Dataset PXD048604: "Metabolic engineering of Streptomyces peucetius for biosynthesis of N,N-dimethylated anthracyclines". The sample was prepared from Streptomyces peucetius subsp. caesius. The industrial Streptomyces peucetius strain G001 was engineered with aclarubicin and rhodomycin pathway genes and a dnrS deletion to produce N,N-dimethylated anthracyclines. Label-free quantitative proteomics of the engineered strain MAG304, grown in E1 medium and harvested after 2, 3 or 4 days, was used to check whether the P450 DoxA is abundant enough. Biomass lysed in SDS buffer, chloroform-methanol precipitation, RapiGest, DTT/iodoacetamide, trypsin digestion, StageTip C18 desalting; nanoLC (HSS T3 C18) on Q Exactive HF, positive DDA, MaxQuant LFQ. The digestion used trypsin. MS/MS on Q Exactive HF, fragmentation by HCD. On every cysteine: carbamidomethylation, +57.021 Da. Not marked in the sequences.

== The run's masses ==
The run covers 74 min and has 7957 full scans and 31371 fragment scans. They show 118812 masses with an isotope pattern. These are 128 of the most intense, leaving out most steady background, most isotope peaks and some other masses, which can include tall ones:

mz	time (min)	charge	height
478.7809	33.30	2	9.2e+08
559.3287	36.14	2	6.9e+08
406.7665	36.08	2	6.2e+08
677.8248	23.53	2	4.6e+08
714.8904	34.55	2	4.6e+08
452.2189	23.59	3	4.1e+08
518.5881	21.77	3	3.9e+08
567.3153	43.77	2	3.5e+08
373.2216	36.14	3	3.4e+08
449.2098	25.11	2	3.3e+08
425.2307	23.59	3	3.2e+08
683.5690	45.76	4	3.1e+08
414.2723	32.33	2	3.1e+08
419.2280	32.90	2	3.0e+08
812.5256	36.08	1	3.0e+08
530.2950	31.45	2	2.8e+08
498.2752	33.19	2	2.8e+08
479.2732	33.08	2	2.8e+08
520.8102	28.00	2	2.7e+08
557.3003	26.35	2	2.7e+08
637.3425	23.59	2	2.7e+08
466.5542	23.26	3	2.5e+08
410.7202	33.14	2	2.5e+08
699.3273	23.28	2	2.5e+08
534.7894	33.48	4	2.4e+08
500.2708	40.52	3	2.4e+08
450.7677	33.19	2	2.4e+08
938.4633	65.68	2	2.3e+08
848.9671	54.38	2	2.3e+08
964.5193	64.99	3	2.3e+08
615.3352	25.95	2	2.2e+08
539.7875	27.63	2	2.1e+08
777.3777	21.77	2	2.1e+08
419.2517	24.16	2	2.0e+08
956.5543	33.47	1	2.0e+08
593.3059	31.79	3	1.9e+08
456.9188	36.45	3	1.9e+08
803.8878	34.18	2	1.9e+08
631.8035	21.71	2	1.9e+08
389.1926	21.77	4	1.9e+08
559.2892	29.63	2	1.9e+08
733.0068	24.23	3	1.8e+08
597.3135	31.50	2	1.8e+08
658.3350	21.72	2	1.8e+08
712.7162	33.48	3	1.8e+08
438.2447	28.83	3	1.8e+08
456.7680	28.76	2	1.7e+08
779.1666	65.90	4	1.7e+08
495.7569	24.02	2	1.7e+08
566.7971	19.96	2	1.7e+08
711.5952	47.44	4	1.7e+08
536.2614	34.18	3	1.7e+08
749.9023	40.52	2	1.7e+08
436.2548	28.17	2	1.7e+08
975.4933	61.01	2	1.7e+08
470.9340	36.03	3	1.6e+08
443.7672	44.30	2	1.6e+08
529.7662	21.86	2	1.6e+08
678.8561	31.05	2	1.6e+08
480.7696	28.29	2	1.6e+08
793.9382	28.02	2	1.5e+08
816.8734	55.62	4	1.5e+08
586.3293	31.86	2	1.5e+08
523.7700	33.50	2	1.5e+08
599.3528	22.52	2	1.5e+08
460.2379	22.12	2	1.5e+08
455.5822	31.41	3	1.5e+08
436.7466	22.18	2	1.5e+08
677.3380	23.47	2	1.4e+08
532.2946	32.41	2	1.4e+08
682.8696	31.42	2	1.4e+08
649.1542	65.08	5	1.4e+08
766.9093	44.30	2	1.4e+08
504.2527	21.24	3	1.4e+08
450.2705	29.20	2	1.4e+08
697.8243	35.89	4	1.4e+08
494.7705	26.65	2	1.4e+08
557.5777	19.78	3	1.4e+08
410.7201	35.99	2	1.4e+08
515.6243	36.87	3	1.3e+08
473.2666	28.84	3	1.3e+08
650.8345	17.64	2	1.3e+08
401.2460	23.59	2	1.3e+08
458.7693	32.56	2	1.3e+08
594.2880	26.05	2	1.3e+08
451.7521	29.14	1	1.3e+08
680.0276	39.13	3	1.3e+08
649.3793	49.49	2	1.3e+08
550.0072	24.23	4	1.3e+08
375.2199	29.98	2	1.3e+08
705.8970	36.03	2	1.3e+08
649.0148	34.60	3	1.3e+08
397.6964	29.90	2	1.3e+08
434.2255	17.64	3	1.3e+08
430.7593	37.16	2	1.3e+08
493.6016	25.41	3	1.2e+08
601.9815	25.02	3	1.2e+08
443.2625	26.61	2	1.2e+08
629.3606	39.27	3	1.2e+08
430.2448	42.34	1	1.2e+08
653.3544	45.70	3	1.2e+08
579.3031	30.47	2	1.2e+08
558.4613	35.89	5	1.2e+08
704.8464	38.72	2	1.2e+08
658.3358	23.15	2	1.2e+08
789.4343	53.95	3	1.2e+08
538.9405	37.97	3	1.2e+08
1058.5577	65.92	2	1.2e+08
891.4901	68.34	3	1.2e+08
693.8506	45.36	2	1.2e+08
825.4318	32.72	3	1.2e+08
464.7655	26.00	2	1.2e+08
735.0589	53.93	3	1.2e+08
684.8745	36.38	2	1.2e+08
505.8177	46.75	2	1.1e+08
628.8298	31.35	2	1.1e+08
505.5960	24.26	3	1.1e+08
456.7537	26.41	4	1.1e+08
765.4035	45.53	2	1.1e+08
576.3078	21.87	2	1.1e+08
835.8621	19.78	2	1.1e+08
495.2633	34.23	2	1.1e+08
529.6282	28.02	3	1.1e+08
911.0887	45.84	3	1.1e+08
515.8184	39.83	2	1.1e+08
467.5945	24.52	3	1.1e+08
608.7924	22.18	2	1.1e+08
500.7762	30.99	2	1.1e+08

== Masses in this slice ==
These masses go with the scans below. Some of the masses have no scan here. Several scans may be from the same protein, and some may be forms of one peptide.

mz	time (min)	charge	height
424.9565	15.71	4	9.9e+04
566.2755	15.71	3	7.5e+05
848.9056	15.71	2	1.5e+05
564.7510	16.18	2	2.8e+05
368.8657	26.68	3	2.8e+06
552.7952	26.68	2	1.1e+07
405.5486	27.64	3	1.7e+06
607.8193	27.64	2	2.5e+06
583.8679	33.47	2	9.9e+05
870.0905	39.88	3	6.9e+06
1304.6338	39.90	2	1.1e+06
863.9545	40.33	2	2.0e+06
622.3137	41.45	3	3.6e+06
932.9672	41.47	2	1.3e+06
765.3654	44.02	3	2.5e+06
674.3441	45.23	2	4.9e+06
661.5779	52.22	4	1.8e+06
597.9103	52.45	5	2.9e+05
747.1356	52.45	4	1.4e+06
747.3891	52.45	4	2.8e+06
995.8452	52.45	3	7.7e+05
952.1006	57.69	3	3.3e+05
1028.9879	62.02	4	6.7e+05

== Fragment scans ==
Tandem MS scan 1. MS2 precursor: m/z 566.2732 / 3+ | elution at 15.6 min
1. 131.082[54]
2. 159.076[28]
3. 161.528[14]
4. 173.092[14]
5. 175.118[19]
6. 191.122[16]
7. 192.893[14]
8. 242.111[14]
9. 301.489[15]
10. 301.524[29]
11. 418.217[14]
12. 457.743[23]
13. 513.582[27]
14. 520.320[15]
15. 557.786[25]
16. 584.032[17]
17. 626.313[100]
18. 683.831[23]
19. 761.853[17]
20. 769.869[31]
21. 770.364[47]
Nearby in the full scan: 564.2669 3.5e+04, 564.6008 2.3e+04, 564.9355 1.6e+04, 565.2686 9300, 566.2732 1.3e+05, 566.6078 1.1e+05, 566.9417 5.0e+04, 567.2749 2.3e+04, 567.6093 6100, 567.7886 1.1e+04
Assignments: y1 +R at 175.118, y8++ at 457.743, y10++ +AE at 557.786, y11++ +H at 626.313, y12++ +D at 683.831, y14++ +TA at 769.869, y14+++ at 513.582, b2 +SA at 159.076, b15++ at 761.853, b3-H2O at 242.111, a2 at 131.082, internal-AT at 173.092
Peptide matches:
1) SATADHAEERTNPAAR (90%)

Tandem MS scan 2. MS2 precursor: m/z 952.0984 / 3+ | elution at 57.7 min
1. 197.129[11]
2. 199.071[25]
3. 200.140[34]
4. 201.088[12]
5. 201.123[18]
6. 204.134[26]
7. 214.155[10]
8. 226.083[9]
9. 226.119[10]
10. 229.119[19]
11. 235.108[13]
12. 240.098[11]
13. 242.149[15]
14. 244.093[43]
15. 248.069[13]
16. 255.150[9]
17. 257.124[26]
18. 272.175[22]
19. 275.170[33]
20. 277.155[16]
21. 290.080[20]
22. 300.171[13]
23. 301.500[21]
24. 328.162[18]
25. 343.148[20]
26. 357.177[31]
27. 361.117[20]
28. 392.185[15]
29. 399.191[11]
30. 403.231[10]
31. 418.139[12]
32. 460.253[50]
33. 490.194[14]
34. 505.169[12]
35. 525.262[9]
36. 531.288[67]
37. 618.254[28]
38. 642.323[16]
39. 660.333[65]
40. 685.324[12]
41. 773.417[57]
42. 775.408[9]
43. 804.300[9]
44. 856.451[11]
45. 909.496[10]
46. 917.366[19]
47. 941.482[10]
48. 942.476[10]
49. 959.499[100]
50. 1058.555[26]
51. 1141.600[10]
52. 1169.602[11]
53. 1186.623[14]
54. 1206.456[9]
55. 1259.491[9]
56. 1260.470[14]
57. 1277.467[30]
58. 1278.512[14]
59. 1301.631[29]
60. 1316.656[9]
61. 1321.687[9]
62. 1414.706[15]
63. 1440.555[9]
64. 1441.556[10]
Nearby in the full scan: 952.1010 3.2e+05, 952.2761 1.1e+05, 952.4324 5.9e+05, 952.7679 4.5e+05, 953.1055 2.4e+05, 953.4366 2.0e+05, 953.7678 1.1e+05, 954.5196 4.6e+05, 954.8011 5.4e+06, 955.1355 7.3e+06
Assignments: y2 +KG at 204.134, y3 +A at 275.170, y4 +Q at 403.231, y5 +G at 460.253, y6 +A at 531.288, y7 +E at 660.333, y8 +L at 773.417, y9 +W at 959.499, y10 +V at 1058.555, y11 +Q at 1186.623, y12 +D at 1301.631, y13 +L at 1414.706, b2 +IS at 201.123, b4 +CE at 490.194, b5 +Q at 618.254, b8 +GNQ at 917.366, b10 +CE at 1206.456, b11 +A at 1277.467, b12 +Y at 1440.555, y7-H2O at 642.323, y9-H2O at 941.482, y9-NH3 at 942.476, y11-NH3 at 1169.602, b3-H2O at 343.148, b11-H2O at 1259.491, b11-NH3 at 1260.470, internal-AK at 200.140, internal-EA at 201.088, internal-LD at 229.119, internal-AY at 235.108, internal-DQ at 244.093, internal-SC at 248.069, internal-AGQ at 257.124, internal-WL-CO at 272.175, internal-YL at 277.155, internal-CE at 290.080, internal-WL at 300.171, internal-AGQA at 328.162, internal-LDQ at 357.177, internal-CEA at 361.117, internal-CEQ at 418.139, internal-SCEQ at 505.169, b12 isotope at 1441.556
Peptide matches:
1) ISCEQGNQCEAYLDQVWLEAGQAKG (99%)

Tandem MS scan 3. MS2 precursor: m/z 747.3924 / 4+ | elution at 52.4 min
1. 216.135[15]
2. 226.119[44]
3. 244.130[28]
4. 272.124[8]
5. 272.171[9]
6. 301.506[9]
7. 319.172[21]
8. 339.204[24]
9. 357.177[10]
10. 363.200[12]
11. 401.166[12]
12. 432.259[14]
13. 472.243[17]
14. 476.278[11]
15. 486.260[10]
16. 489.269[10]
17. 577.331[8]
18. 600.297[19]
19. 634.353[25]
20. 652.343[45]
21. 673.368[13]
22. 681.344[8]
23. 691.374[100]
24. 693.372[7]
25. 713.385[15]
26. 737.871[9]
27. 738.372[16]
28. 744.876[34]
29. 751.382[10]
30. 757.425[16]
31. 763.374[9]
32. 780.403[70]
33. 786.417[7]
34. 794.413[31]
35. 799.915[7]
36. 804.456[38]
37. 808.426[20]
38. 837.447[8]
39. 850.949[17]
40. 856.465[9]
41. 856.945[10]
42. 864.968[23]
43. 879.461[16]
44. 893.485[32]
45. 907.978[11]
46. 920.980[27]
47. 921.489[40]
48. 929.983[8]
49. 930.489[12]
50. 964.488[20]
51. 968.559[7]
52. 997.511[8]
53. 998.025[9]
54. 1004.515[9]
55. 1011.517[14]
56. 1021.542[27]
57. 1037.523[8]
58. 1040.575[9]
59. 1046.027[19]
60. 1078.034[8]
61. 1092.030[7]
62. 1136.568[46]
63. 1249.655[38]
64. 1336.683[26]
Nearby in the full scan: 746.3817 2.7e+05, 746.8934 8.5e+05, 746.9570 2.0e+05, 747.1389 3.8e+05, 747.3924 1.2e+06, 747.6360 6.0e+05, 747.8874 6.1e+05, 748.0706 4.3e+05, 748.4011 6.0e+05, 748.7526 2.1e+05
Assignments: y3 +TSR at 363.200, y4 +L at 476.278, y5 +T at 577.331, y6 +G at 634.353, y7 +G at 691.374, y8 +L at 804.456, y9 +C at 964.488, b13++ at 744.876, b14++ +V at 794.413, b15++ +L at 850.949, b16++ +G at 879.461, b17++ +T at 929.983, b18++ +Y at 1011.517, y7-H2O at 673.368, b17-H2O++ at 920.980, b17-H2O++ isotope at 921.489, b17++ isotope at 930.489
Peptide matches:
1) VGADRHDRVWPAQVLGTYCLGGTLTSR with an M+1 precursor (90%)

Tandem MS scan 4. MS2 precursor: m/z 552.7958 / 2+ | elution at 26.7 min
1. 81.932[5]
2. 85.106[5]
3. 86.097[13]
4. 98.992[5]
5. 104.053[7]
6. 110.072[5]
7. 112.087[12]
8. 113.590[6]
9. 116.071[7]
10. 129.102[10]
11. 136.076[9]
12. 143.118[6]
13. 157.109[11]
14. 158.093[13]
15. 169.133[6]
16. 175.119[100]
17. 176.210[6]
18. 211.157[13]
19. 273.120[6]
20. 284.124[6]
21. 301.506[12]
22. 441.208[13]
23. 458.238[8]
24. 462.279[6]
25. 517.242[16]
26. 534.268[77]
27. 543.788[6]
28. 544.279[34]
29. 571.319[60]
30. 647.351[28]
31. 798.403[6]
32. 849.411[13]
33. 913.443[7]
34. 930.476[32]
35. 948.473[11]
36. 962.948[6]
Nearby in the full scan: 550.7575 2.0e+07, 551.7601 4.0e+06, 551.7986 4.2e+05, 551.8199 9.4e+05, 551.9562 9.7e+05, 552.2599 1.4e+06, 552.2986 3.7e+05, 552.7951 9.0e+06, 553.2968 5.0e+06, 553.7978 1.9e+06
Assignments: y1 +R at 175.119, y4 +PAD at 458.238, y5 +L at 571.319, y7 +YD at 849.411, y8 +V at 948.473, b4 at 534.268, b5 +L at 647.351, b8 +PAD at 930.476, y1-H2O at 157.109, y1-NH3 at 158.093, y2-NH3 at 273.120, y4-NH3 at 441.208, b4-NH3 at 517.242, b8-NH3 at 913.443, precursor-H2O++ at 543.788, precursor-NH3++ at 544.279, internal-PAD at 284.124, immonium L/I at 86.097, immonium R-NH3 at 112.087, immonium Y at 136.076
Peptide matches:
1) RVYDLPADR (99%)

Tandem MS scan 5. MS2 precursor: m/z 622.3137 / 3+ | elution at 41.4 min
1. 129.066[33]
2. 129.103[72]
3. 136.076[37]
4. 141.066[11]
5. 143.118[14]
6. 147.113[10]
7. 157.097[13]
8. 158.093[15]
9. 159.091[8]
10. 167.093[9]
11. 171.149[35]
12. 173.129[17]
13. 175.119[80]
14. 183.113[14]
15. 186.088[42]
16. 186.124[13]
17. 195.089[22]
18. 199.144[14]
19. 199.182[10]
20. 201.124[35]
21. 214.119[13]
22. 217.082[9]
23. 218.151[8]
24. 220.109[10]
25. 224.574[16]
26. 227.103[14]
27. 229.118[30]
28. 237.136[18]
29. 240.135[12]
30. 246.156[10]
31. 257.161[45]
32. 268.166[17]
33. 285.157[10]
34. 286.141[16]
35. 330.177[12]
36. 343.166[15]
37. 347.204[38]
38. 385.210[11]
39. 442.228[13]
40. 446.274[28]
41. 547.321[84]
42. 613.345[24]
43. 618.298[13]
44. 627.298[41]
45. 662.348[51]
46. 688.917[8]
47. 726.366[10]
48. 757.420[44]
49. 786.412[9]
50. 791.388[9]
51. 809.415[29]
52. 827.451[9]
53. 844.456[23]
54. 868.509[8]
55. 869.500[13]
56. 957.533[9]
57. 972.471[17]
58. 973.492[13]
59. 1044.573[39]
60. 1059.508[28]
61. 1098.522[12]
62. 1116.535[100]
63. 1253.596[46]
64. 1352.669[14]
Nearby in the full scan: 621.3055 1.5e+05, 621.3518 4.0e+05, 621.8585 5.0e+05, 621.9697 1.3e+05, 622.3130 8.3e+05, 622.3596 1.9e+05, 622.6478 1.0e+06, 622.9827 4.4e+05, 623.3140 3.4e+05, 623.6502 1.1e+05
Assignments: y1 +R at 175.119, y2 +A at 246.156, y3 +T at 347.204, y4 +V at 446.274, y5 +T at 547.321, y6 +D at 662.348, y7 +F at 809.415, y8 +Y at 972.471, y9 +S at 1059.508, y10 +G at 1116.535, y11 +H at 1253.596, y11++ at 627.298, y12 +V at 1352.669, y13++ +V at 726.366, b2 +AG at 129.066, b3 +G at 186.088, b4 +V at 285.157, y3-NH3 at 330.177, y10-H2O at 1098.522, y11-H2O++ at 618.298, a3 at 158.093, a4 at 257.161, internal-GV-CO at 129.103, internal-GV at 157.097, internal-HG-CO at 167.093, internal-TV-CO at 173.129, internal-TV-H2O at 183.113, internal-HG at 195.089, internal-TV at 201.124, internal-GGV at 214.119, internal-DT at 217.082, internal-VE at 229.118, internal-VH at 237.136, internal-GVE at 286.141, internal-GVEV at 385.210, immonium Y at 136.076
Peptide matches:
1) AGGVEVVHGSYFDTVTAR (99%)
Likely also present: VVSLSPAATLER (2+), giving b2 at 199.144, y7 at 757.420, y8 at 844.456, y9 at 957.533, y10 at 1044.573

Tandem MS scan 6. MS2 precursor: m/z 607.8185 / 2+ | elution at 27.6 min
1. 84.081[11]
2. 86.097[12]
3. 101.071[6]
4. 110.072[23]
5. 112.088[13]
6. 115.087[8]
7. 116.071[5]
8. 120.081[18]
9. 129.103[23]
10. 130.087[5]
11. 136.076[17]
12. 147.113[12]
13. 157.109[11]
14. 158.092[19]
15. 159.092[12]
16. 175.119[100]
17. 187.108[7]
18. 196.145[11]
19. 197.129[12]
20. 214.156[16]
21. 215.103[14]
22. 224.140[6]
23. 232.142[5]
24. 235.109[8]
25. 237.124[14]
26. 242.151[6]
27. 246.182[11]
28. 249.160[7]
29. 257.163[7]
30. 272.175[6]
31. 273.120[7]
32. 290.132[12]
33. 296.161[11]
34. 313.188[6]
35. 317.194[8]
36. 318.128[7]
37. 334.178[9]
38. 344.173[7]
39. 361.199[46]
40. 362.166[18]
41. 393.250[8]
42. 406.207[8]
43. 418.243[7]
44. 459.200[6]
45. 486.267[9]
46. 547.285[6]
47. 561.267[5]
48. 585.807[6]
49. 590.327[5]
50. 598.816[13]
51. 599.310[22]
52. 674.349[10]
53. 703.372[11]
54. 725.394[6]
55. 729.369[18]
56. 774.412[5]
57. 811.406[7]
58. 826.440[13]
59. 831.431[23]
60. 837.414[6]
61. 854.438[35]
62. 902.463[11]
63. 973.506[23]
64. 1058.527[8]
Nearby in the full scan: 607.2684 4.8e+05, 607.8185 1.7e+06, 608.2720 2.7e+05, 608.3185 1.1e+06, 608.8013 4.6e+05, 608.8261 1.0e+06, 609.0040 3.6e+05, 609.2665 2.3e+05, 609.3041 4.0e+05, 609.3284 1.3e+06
Assignments: y1 +R at 175.119, y2 +W at 361.199, y6 at 729.369, y9 +TVE at 1058.527, b4 at 486.267, b7 +PAA at 725.394, b8 +E at 854.438, y1-H2O at 157.109, y1-NH3 at 158.092, y2-NH3 at 344.173, b8-NH3 at 837.414, a8 at 826.440, precursor-H2O++ at 598.816, precursor-NH3++ at 599.310, immonium R-NH3 at 112.088, immonium W at 159.092
Peptide matches:
1) RTVEPAAEWR (99%)

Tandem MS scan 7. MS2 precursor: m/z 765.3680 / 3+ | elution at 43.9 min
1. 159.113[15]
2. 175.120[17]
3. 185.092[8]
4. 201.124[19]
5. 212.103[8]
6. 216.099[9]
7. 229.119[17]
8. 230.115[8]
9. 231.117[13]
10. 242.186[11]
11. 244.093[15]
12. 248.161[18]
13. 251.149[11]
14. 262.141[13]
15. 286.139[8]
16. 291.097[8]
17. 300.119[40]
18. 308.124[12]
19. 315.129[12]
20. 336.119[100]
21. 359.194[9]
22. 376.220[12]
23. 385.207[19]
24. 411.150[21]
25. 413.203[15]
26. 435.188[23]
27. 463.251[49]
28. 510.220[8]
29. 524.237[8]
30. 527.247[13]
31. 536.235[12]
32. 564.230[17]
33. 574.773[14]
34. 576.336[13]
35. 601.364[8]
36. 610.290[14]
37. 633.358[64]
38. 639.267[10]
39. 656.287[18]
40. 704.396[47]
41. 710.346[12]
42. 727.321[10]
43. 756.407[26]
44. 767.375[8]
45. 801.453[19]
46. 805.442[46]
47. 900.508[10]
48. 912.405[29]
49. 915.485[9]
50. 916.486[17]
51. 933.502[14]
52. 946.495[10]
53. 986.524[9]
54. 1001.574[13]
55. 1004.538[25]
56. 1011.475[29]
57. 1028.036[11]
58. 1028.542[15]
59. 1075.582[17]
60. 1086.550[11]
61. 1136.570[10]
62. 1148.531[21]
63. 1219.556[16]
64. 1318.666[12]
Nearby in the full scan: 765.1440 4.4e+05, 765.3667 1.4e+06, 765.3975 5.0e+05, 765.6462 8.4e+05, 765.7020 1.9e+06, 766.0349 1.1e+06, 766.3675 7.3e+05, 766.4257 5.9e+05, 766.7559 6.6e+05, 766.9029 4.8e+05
Assignments: y2 +TK at 248.161, y3 +Q at 376.220, y4 +S at 463.251, y5 +L at 576.336, y6 +G at 633.358, y7 +A at 704.396, y8 +T at 805.442, y9 +Q at 933.502, y10 +A at 1004.538, y11 +A at 1075.582, y13 +NE at 1318.666, b3 +DGY at 336.119, b4 +V at 435.188, b5 +E at 564.230, y3-NH3 at 359.194, y9-H2O at 915.485, y10-H2O at 986.524, a3 at 308.124, a5 at 536.235, internal-PS at 185.092, internal-LS at 201.124, internal-QT-H2O at 212.103, internal-SQ at 216.099, internal-VE at 229.119, internal-QT at 230.115, internal-NE at 244.093, internal-PSD at 300.119, internal-NEA at 315.129, internal-VEPS at 413.203, internal-PSDIN at 527.247, internal-PSDINE at 656.287
Peptide matches:
1) DGYVEPSDINEAAQTAGLSQTK (99%)

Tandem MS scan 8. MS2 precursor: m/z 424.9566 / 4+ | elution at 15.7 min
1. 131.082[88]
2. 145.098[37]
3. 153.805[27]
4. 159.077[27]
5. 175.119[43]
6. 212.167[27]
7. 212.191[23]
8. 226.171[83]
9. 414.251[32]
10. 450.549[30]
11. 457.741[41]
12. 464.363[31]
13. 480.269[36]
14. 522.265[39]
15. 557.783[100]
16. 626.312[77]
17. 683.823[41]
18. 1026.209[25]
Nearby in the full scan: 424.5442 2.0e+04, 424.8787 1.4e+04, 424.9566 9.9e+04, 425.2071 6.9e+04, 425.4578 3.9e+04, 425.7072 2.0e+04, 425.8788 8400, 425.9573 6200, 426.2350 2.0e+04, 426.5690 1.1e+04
The same neutral mass as scan 1, in a different charge state and at about the same time. The peaks in common include that scan's b2, y1, y8++, y10++, y11++ and y12++.
Assignments: y1 +R at 175.119, y4 +PAA at 414.251, y8++ at 457.741, y9++ +E at 522.265, y10++ +A at 557.783, y11++ +H at 626.312, y12++ +D at 683.823, b2 +SA at 159.077, a2 at 131.082
Peptide matches:
1) SATADHAEERTNPAAR (99%)

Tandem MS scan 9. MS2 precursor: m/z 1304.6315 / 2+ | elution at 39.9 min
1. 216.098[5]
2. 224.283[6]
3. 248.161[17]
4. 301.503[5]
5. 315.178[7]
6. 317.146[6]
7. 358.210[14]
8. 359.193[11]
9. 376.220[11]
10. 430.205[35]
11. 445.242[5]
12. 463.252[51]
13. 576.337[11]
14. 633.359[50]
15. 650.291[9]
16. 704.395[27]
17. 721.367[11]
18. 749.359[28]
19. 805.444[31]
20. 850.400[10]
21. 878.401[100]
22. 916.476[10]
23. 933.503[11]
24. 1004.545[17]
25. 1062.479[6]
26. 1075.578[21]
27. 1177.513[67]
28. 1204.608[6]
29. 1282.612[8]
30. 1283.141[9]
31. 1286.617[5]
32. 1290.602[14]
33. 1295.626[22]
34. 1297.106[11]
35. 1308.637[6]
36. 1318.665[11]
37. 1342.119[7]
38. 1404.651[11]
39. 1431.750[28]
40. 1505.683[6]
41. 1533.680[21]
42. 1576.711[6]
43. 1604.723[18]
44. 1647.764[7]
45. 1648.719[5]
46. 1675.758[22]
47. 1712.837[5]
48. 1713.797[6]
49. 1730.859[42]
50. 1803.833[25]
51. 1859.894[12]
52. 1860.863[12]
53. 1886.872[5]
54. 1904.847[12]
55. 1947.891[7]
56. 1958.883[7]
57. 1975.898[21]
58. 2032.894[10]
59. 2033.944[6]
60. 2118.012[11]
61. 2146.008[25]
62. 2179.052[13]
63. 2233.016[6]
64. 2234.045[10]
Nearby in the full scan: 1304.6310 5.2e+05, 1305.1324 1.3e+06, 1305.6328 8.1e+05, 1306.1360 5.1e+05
Relative to scan 7, the neutral mass is about 314.17 Da heavier. Shared peaks include scan 7's y5, y6, y7, y8, y9, y10, y11 and y13. Moved by the same mass: that scan's b3 to 650.291 (b6 here), b4 to 749.359 (b7 here), b5 to 878.401 (b8 here).
Assignments: y2 +TK at 248.161, y3 +Q at 376.220, y4 +S at 463.252, y5 +L at 576.337, y6 +G at 633.359, y7 +A at 704.395, y8 +T at 805.444, y9 +Q at 933.503, y10 +A at 1004.545, y11 +A at 1075.578, y12 +E at 1204.608, y13 +N at 1318.665, y14 +I at 1431.750, y17 +PSD at 1730.859, y18 +E at 1859.894, y21 +GYV at 2179.052, b3 +TGR at 315.178, b4 +D at 430.205, b6 +GY at 650.291, b7 +V at 749.359, b8 +E at 878.401, b10 +PS at 1062.479, b11 +D at 1177.513, b12 +I at 1290.602, b13 +N at 1404.651, b14 +E at 1533.680, b15 +A at 1604.723, b16 +A at 1675.758, b17 +Q at 1803.833, b18 +T at 1904.847, b19 +A at 1975.898, b21 +GL at 2146.008, y3-H2O at 358.210, y3-NH3 at 359.193, y4-H2O at 445.242, y9-NH3 at 916.476, y17-H2O at 1712.837, b18-H2O at 1886.872, b19-NH3 at 1958.883, a7 at 721.367, a14 at 1505.683, a16 at 1647.764, a21 at 2118.012, precursor-H2O++ at 1295.626, internal-SQ at 216.098, internal-SQT at 317.146
Peptide matches:
1) TGRDGYVEPSDINEAAQTAGLSQTK (99%)

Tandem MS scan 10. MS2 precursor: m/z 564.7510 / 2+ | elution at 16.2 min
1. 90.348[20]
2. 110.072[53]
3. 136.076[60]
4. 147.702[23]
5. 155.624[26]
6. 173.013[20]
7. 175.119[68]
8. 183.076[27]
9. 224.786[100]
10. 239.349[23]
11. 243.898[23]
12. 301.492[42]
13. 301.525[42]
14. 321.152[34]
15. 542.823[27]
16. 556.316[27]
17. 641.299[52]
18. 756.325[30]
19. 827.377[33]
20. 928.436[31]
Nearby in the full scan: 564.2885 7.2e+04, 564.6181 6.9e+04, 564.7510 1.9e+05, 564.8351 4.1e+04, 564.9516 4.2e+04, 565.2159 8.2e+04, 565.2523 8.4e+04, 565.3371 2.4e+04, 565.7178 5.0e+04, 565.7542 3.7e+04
Assignments: y1 +R at 175.119, y5 at 641.299, y5++ at 321.152, y6 +D at 756.325, b2-H2O at 183.076, immonium H at 110.072
Peptide matches:
1) [Acetyl]-SATADHAEER (90%)

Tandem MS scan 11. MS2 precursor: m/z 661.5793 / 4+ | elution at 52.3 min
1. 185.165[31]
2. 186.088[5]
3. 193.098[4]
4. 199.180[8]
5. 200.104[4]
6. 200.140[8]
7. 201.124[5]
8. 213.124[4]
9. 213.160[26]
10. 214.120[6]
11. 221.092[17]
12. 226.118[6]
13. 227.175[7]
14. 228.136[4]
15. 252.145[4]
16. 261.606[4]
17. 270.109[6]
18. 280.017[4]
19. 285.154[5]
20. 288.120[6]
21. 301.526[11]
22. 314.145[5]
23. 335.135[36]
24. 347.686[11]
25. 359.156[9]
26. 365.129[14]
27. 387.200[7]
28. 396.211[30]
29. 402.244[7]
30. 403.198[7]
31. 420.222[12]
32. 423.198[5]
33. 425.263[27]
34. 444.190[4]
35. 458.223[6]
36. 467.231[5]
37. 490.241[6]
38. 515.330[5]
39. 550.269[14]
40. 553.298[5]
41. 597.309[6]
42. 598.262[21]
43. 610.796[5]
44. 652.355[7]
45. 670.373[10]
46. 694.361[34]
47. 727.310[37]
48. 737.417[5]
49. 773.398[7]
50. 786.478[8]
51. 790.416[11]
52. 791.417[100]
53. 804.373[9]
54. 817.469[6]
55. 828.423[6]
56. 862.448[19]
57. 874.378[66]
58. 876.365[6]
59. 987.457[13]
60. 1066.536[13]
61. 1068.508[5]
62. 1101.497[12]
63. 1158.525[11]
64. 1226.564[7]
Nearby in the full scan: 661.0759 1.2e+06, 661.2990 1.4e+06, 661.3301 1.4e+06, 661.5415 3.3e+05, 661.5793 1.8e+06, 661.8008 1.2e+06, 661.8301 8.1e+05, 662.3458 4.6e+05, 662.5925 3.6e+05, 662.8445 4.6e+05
Assignments: y3 +IHR at 425.263, y5 +GD at 597.309, y6 +P at 694.361, y6++ at 347.686, y7 +P at 791.417, y7++ at 396.211, y8 +A at 862.448, y10 +GF at 1066.536, y11 +C at 1226.564, b2 +LV at 213.160, b7 at 670.373, y7-H2O at 773.398, y7-H2O++ at 387.200, b6-H2O at 553.298, b7-H2O at 652.355, a2 at 185.165, internal-NA at 186.088, internal-AQ at 200.104, internal-VN at 214.120, internal-PGD at 270.109, internal-VNA at 285.154, internal-TAD at 288.120, internal-NAQ at 314.145, internal-ATAD at 359.156, internal-FCG at 365.129, internal-GDIH at 423.198
Peptide matches:
1) LVATADVVNAQGEFCGFAPPGDIHR with an M+2 precursor (90%)

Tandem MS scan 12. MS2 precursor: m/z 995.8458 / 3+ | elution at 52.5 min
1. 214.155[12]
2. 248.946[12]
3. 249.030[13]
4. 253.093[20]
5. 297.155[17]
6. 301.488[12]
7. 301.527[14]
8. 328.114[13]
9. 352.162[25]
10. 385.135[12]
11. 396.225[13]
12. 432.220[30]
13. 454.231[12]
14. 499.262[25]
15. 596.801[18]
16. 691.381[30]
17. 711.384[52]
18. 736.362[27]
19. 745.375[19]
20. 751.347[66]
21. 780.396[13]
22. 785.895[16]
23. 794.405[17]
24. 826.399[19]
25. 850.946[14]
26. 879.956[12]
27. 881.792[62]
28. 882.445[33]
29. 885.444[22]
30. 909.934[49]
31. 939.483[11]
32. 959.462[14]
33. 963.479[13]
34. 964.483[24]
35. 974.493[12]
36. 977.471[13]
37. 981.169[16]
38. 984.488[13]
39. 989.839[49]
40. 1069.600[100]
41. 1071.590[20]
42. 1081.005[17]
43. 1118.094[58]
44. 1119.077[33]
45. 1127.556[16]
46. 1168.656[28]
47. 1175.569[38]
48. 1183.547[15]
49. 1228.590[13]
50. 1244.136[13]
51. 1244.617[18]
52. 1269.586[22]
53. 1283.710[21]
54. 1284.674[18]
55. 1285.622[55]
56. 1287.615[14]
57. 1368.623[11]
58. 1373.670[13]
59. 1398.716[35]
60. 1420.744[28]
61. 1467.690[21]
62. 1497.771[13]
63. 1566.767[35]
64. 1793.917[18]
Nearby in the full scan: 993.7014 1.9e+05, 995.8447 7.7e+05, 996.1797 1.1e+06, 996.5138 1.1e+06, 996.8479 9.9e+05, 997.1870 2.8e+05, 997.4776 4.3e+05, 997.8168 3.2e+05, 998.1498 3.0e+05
Assignments: y7 at 691.381, y9 +CL at 964.483, y10 +Y at 1127.556, y11 +T at 1228.590, y12 +G at 1285.622, y13 +L at 1398.716, y14 +V at 1497.771, y17 +PAQ at 1793.917, y20++ +RVW at 1118.094, y22++ +HD at 1244.136, b5 at 499.262, b7 +HD at 751.347, b8++ +R at 454.231, b10++ +VW at 596.801, b14++ at 794.405, b15++ +L at 850.946, b10-NH3 at 1175.569, b13-NH3++ at 736.362, b14-NH3++ at 785.895, precursor-H2O+++ at 989.839, internal-PAQ at 297.155, internal-PAQV at 396.225
Peptide matches:
1) VGADRHDRVWPAQVLGTYCLGGTLTSR (90%)

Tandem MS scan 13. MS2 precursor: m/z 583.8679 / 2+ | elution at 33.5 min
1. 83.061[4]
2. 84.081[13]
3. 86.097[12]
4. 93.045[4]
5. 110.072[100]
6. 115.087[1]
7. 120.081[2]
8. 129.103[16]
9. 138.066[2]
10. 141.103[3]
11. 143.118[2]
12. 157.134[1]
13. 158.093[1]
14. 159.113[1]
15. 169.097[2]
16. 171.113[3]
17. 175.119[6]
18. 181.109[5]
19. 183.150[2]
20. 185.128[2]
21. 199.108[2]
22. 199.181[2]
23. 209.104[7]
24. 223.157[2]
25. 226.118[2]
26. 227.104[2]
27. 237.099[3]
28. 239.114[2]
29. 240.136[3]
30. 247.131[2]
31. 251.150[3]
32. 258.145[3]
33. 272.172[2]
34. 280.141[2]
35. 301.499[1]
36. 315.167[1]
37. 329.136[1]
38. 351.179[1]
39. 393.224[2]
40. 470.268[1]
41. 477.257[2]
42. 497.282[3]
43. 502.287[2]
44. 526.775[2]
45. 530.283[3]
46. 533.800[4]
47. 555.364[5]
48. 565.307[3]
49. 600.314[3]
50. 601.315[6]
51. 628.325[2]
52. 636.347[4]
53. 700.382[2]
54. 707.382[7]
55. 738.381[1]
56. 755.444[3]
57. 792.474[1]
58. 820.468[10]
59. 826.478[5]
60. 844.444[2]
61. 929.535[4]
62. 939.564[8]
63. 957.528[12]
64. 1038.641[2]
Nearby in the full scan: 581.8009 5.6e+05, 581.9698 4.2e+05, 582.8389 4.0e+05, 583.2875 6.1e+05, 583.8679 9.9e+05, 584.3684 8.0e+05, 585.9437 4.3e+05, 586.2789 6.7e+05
Assignments: y1 +R at 175.119, y5 at 555.364, y7 +AE at 755.444, y8 +A at 826.478, y9 +L at 939.564, y10 +V at 1038.641, y1-NH3 at 158.093, immonium K-NH3 at 84.081, immonium L/I at 86.097
Peptide matches:
1) KVLAAEPAVLR (90%)

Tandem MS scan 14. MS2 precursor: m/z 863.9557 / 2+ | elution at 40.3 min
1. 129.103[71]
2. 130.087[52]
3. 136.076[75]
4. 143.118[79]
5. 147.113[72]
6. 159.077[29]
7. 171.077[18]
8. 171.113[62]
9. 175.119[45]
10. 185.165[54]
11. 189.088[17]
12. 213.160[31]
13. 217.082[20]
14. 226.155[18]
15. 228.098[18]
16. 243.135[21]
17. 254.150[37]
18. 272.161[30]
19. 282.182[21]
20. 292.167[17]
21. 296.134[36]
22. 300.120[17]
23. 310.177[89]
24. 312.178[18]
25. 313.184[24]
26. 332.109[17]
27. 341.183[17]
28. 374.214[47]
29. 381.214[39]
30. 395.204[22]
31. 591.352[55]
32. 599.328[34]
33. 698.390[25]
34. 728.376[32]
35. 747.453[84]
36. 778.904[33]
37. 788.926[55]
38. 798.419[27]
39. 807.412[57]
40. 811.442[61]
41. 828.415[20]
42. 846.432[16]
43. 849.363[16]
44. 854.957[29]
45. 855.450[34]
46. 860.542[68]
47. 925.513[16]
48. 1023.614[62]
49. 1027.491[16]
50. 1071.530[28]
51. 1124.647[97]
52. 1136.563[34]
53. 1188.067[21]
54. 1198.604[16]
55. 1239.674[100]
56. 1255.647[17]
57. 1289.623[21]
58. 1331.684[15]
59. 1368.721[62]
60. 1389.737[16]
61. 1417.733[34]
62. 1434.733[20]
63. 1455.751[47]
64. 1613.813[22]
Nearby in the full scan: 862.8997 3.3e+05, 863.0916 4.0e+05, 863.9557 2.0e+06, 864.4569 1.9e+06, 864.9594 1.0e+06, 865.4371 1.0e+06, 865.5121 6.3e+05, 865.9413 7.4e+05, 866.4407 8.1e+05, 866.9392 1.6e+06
Assignments: y1 +K at 147.113, y2 +Y at 310.177, y3 +A at 381.214, y5 +PL at 591.352, y6 +R at 747.453, y7 +I at 860.542, y9 +TY at 1124.647, y10 +D at 1239.674, y11 +E at 1368.721, y12 +S at 1455.751, y12++ at 728.376, y13++ +T at 778.904, y14 +G at 1613.813, y14++ at 807.412, b2 +IG at 171.113, b3 +T at 272.161, b10 at 1136.563, b13 +PLA at 1417.733, y1-H2O at 129.103, y1-NH3 at 130.087, y2-H2O at 292.167, b3-H2O at 254.150, b4-H2O at 341.183, b8-H2O at 849.363, a2 at 143.118, a13 at 1389.737, precursor-H2O++ at 854.957, precursor-NH3++ at 855.450, internal-GT at 159.077, internal-TS-H2O at 171.077, internal-TS at 189.088, internal-SE at 217.082, internal-PLA at 282.182, internal-SED at 332.109, immonium Y at 136.076
Peptide matches:
1) IGTSEDTYIRPLAYK (99%)

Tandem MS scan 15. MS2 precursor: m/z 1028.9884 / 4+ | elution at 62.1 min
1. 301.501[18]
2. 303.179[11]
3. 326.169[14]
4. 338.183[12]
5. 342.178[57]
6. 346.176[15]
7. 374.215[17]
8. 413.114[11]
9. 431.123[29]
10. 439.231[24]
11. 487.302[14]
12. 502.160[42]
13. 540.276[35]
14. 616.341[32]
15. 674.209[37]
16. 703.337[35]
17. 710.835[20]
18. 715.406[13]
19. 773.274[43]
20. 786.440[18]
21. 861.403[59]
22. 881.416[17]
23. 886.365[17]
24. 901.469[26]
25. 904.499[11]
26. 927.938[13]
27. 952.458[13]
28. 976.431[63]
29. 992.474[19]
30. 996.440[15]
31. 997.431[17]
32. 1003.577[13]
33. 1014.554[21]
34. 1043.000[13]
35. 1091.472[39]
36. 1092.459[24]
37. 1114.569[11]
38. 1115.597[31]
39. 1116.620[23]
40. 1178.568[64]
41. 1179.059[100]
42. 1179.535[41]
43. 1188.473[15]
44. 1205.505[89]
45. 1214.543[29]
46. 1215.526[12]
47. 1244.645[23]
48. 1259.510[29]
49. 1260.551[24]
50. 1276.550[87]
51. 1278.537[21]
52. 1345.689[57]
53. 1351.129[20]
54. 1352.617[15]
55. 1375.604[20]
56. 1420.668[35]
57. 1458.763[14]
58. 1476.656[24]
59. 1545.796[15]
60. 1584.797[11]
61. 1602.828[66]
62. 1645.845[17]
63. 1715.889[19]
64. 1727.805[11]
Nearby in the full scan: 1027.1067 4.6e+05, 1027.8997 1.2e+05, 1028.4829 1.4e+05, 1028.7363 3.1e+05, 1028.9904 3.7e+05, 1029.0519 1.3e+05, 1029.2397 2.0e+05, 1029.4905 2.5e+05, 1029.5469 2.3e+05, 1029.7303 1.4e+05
Assignments: y2 +YR at 338.183, y3 +T at 439.231, y4 +T at 540.276, y5 +Y at 703.337, y7 +GT at 861.403, y8 +D at 976.431, y9 +D at 1091.472, y10 +N at 1205.505, y11 +A at 1276.550, y12 +V at 1375.604, y13 +T at 1476.656, y10-NH3 at 1188.473, y11-NH3 at 1259.510, y18-H2O++ at 997.431, b12-NH3 at 1214.543, b18-NH3++ at 927.938, b19-NH3++ at 992.474, b23-NH3++ at 1178.568
Peptide matches:
1) CATDAGDVIKAEKDGVIQEVSADYVTVANDDGTYTTYR with an M+2 precursor (90%)

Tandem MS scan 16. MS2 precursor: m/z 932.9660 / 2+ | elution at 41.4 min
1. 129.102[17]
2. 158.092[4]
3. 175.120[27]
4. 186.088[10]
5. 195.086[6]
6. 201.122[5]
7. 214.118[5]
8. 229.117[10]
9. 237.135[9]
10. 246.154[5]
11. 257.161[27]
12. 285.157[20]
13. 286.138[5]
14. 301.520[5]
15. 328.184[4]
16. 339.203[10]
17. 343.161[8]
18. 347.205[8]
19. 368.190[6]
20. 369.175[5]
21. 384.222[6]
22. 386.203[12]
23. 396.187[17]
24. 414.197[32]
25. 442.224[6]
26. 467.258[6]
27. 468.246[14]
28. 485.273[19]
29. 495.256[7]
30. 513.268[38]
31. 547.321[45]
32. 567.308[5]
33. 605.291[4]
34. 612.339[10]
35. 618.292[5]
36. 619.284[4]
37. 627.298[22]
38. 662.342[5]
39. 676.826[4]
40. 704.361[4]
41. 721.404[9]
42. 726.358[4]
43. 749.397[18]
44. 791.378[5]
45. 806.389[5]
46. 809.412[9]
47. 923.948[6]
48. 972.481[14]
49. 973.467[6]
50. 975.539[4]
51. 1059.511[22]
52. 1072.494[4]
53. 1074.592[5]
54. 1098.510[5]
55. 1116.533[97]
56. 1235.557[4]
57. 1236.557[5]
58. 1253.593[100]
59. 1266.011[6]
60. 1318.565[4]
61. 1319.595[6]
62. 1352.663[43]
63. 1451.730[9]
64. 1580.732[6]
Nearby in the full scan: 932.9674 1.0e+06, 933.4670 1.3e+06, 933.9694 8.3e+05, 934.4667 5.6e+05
The same neutral mass as scan 5, in a different charge state and at about the same time. Recurring here: scan 5's y6, y7, y8, y9, y10, y11, y11++ and y12.
Assignments: y1 +R at 175.120, y2 +A at 246.154, y3 +T at 347.205, y5 +TV at 547.321, y6 +D at 662.342, y7 +F at 809.412, y8 +Y at 972.481, y9 +S at 1059.511, y10 +G at 1116.533, y11 +H at 1253.593, y11++ at 627.298, y12 +V at 1352.663, y12++ at 676.826, y13 +V at 1451.730, b3 +AGG at 186.088, b4 +V at 285.157, b5 +E at 414.197, b6 +V at 513.268, b7 +V at 612.339, b8 +H at 749.397, y10-H2O at 1098.510, y11-NH3 at 1236.557, y11-H2O++ at 618.292, b5-H2O at 396.187, b6-H2O at 495.256, a3 at 158.092, a4 at 257.161, a5 at 386.203, a6 at 485.273, a8 at 721.404, precursor-H2O++ at 923.948, internal-HG at 195.086, internal-TV at 201.122, internal-GGV at 214.118, internal-VE at 229.117, internal-VH at 237.135, internal-GVE at 286.138, internal-GGVE at 343.161
Peptide matches:
1) AGGVEVVHGSYFDTVTAR (99%)

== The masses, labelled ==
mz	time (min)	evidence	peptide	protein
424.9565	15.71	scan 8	SATADHAEERTNPAAR	DUF3052 domain-containing protein (A0ABY6I4L4)
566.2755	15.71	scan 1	SATADHAEERTNPAAR	DUF3052 domain-containing protein (A0ABY6I4L4)
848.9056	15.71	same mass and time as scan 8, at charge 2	SATADHAEERTNPAAR	DUF3052 domain-containing protein (A0ABY6I4L4)
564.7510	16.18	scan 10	[Acetyl]-SATADHAEER	DUF3052 domain-containing protein (A0ABY6I4L4)
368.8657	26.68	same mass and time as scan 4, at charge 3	RVYDLPADR	Cysteine dioxygenase family protein (A0ABY6IIX1)
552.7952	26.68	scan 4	RVYDLPADR	Cysteine dioxygenase family protein (A0ABY6IIX1)
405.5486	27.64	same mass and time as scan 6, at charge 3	RTVEPAAEWR	-
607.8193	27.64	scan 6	RTVEPAAEWR	-
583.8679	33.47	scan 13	KVLAAEPAVLR	-
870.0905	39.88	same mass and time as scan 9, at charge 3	TGRDGYVEPSDINEAAQTAGLSQTK	DUF3052 domain-containing protein (A0ABY6I4L4)
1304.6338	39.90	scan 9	TGRDGYVEPSDINEAAQTAGLSQTK	DUF3052 domain-containing protein (A0ABY6I4L4)
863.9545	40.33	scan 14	IGTSEDTYIRPLAYK	-
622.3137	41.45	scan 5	AGGVEVVHGSYFDTVTAR	-
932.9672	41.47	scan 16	AGGVEVVHGSYFDTVTAR	-
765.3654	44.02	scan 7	DGYVEPSDINEAAQTAGLSQTK	DUF3052 domain-containing protein (A0ABY6I4L4)
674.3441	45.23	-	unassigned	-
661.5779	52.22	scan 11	LVATADVVNAQGEFCGFAPPGDIHR with an M+2 precursor	Cysteine dioxygenase family protein (A0ABY6IIX1)
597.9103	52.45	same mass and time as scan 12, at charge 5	VGADRHDRVWPAQVLGTYCLGGTLTSR	-
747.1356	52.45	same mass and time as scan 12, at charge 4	VGADRHDRVWPAQVLGTYCLGGTLTSR	-
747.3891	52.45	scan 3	VGADRHDRVWPAQVLGTYCLGGTLTSR with an M+1 precursor	-
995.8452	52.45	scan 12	VGADRHDRVWPAQVLGTYCLGGTLTSR	-
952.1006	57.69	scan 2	ISCEQGNQCEAYLDQVWLEAGQAKG	-
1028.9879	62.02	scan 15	CATDAGDVIKAEKDGVIQEVSADYVTVANDDGTYTTYR with an M+2 precursor	-

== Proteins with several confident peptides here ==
- Scans 1, 7, 8, 9 and 10: 4 peptides of DUF3052 domain-containing protein (OGH68_10710, A0ABY6I4L4). These scans cover residues 2-17 and 98-122 of its 146 residues.
- Scans 4 and 11: 2 peptides of Cysteine dioxygenase family protein (OGH68_32120, A0ABY6IIX1). These scans cover residues 133-157 and 185-193 of its 193 residues.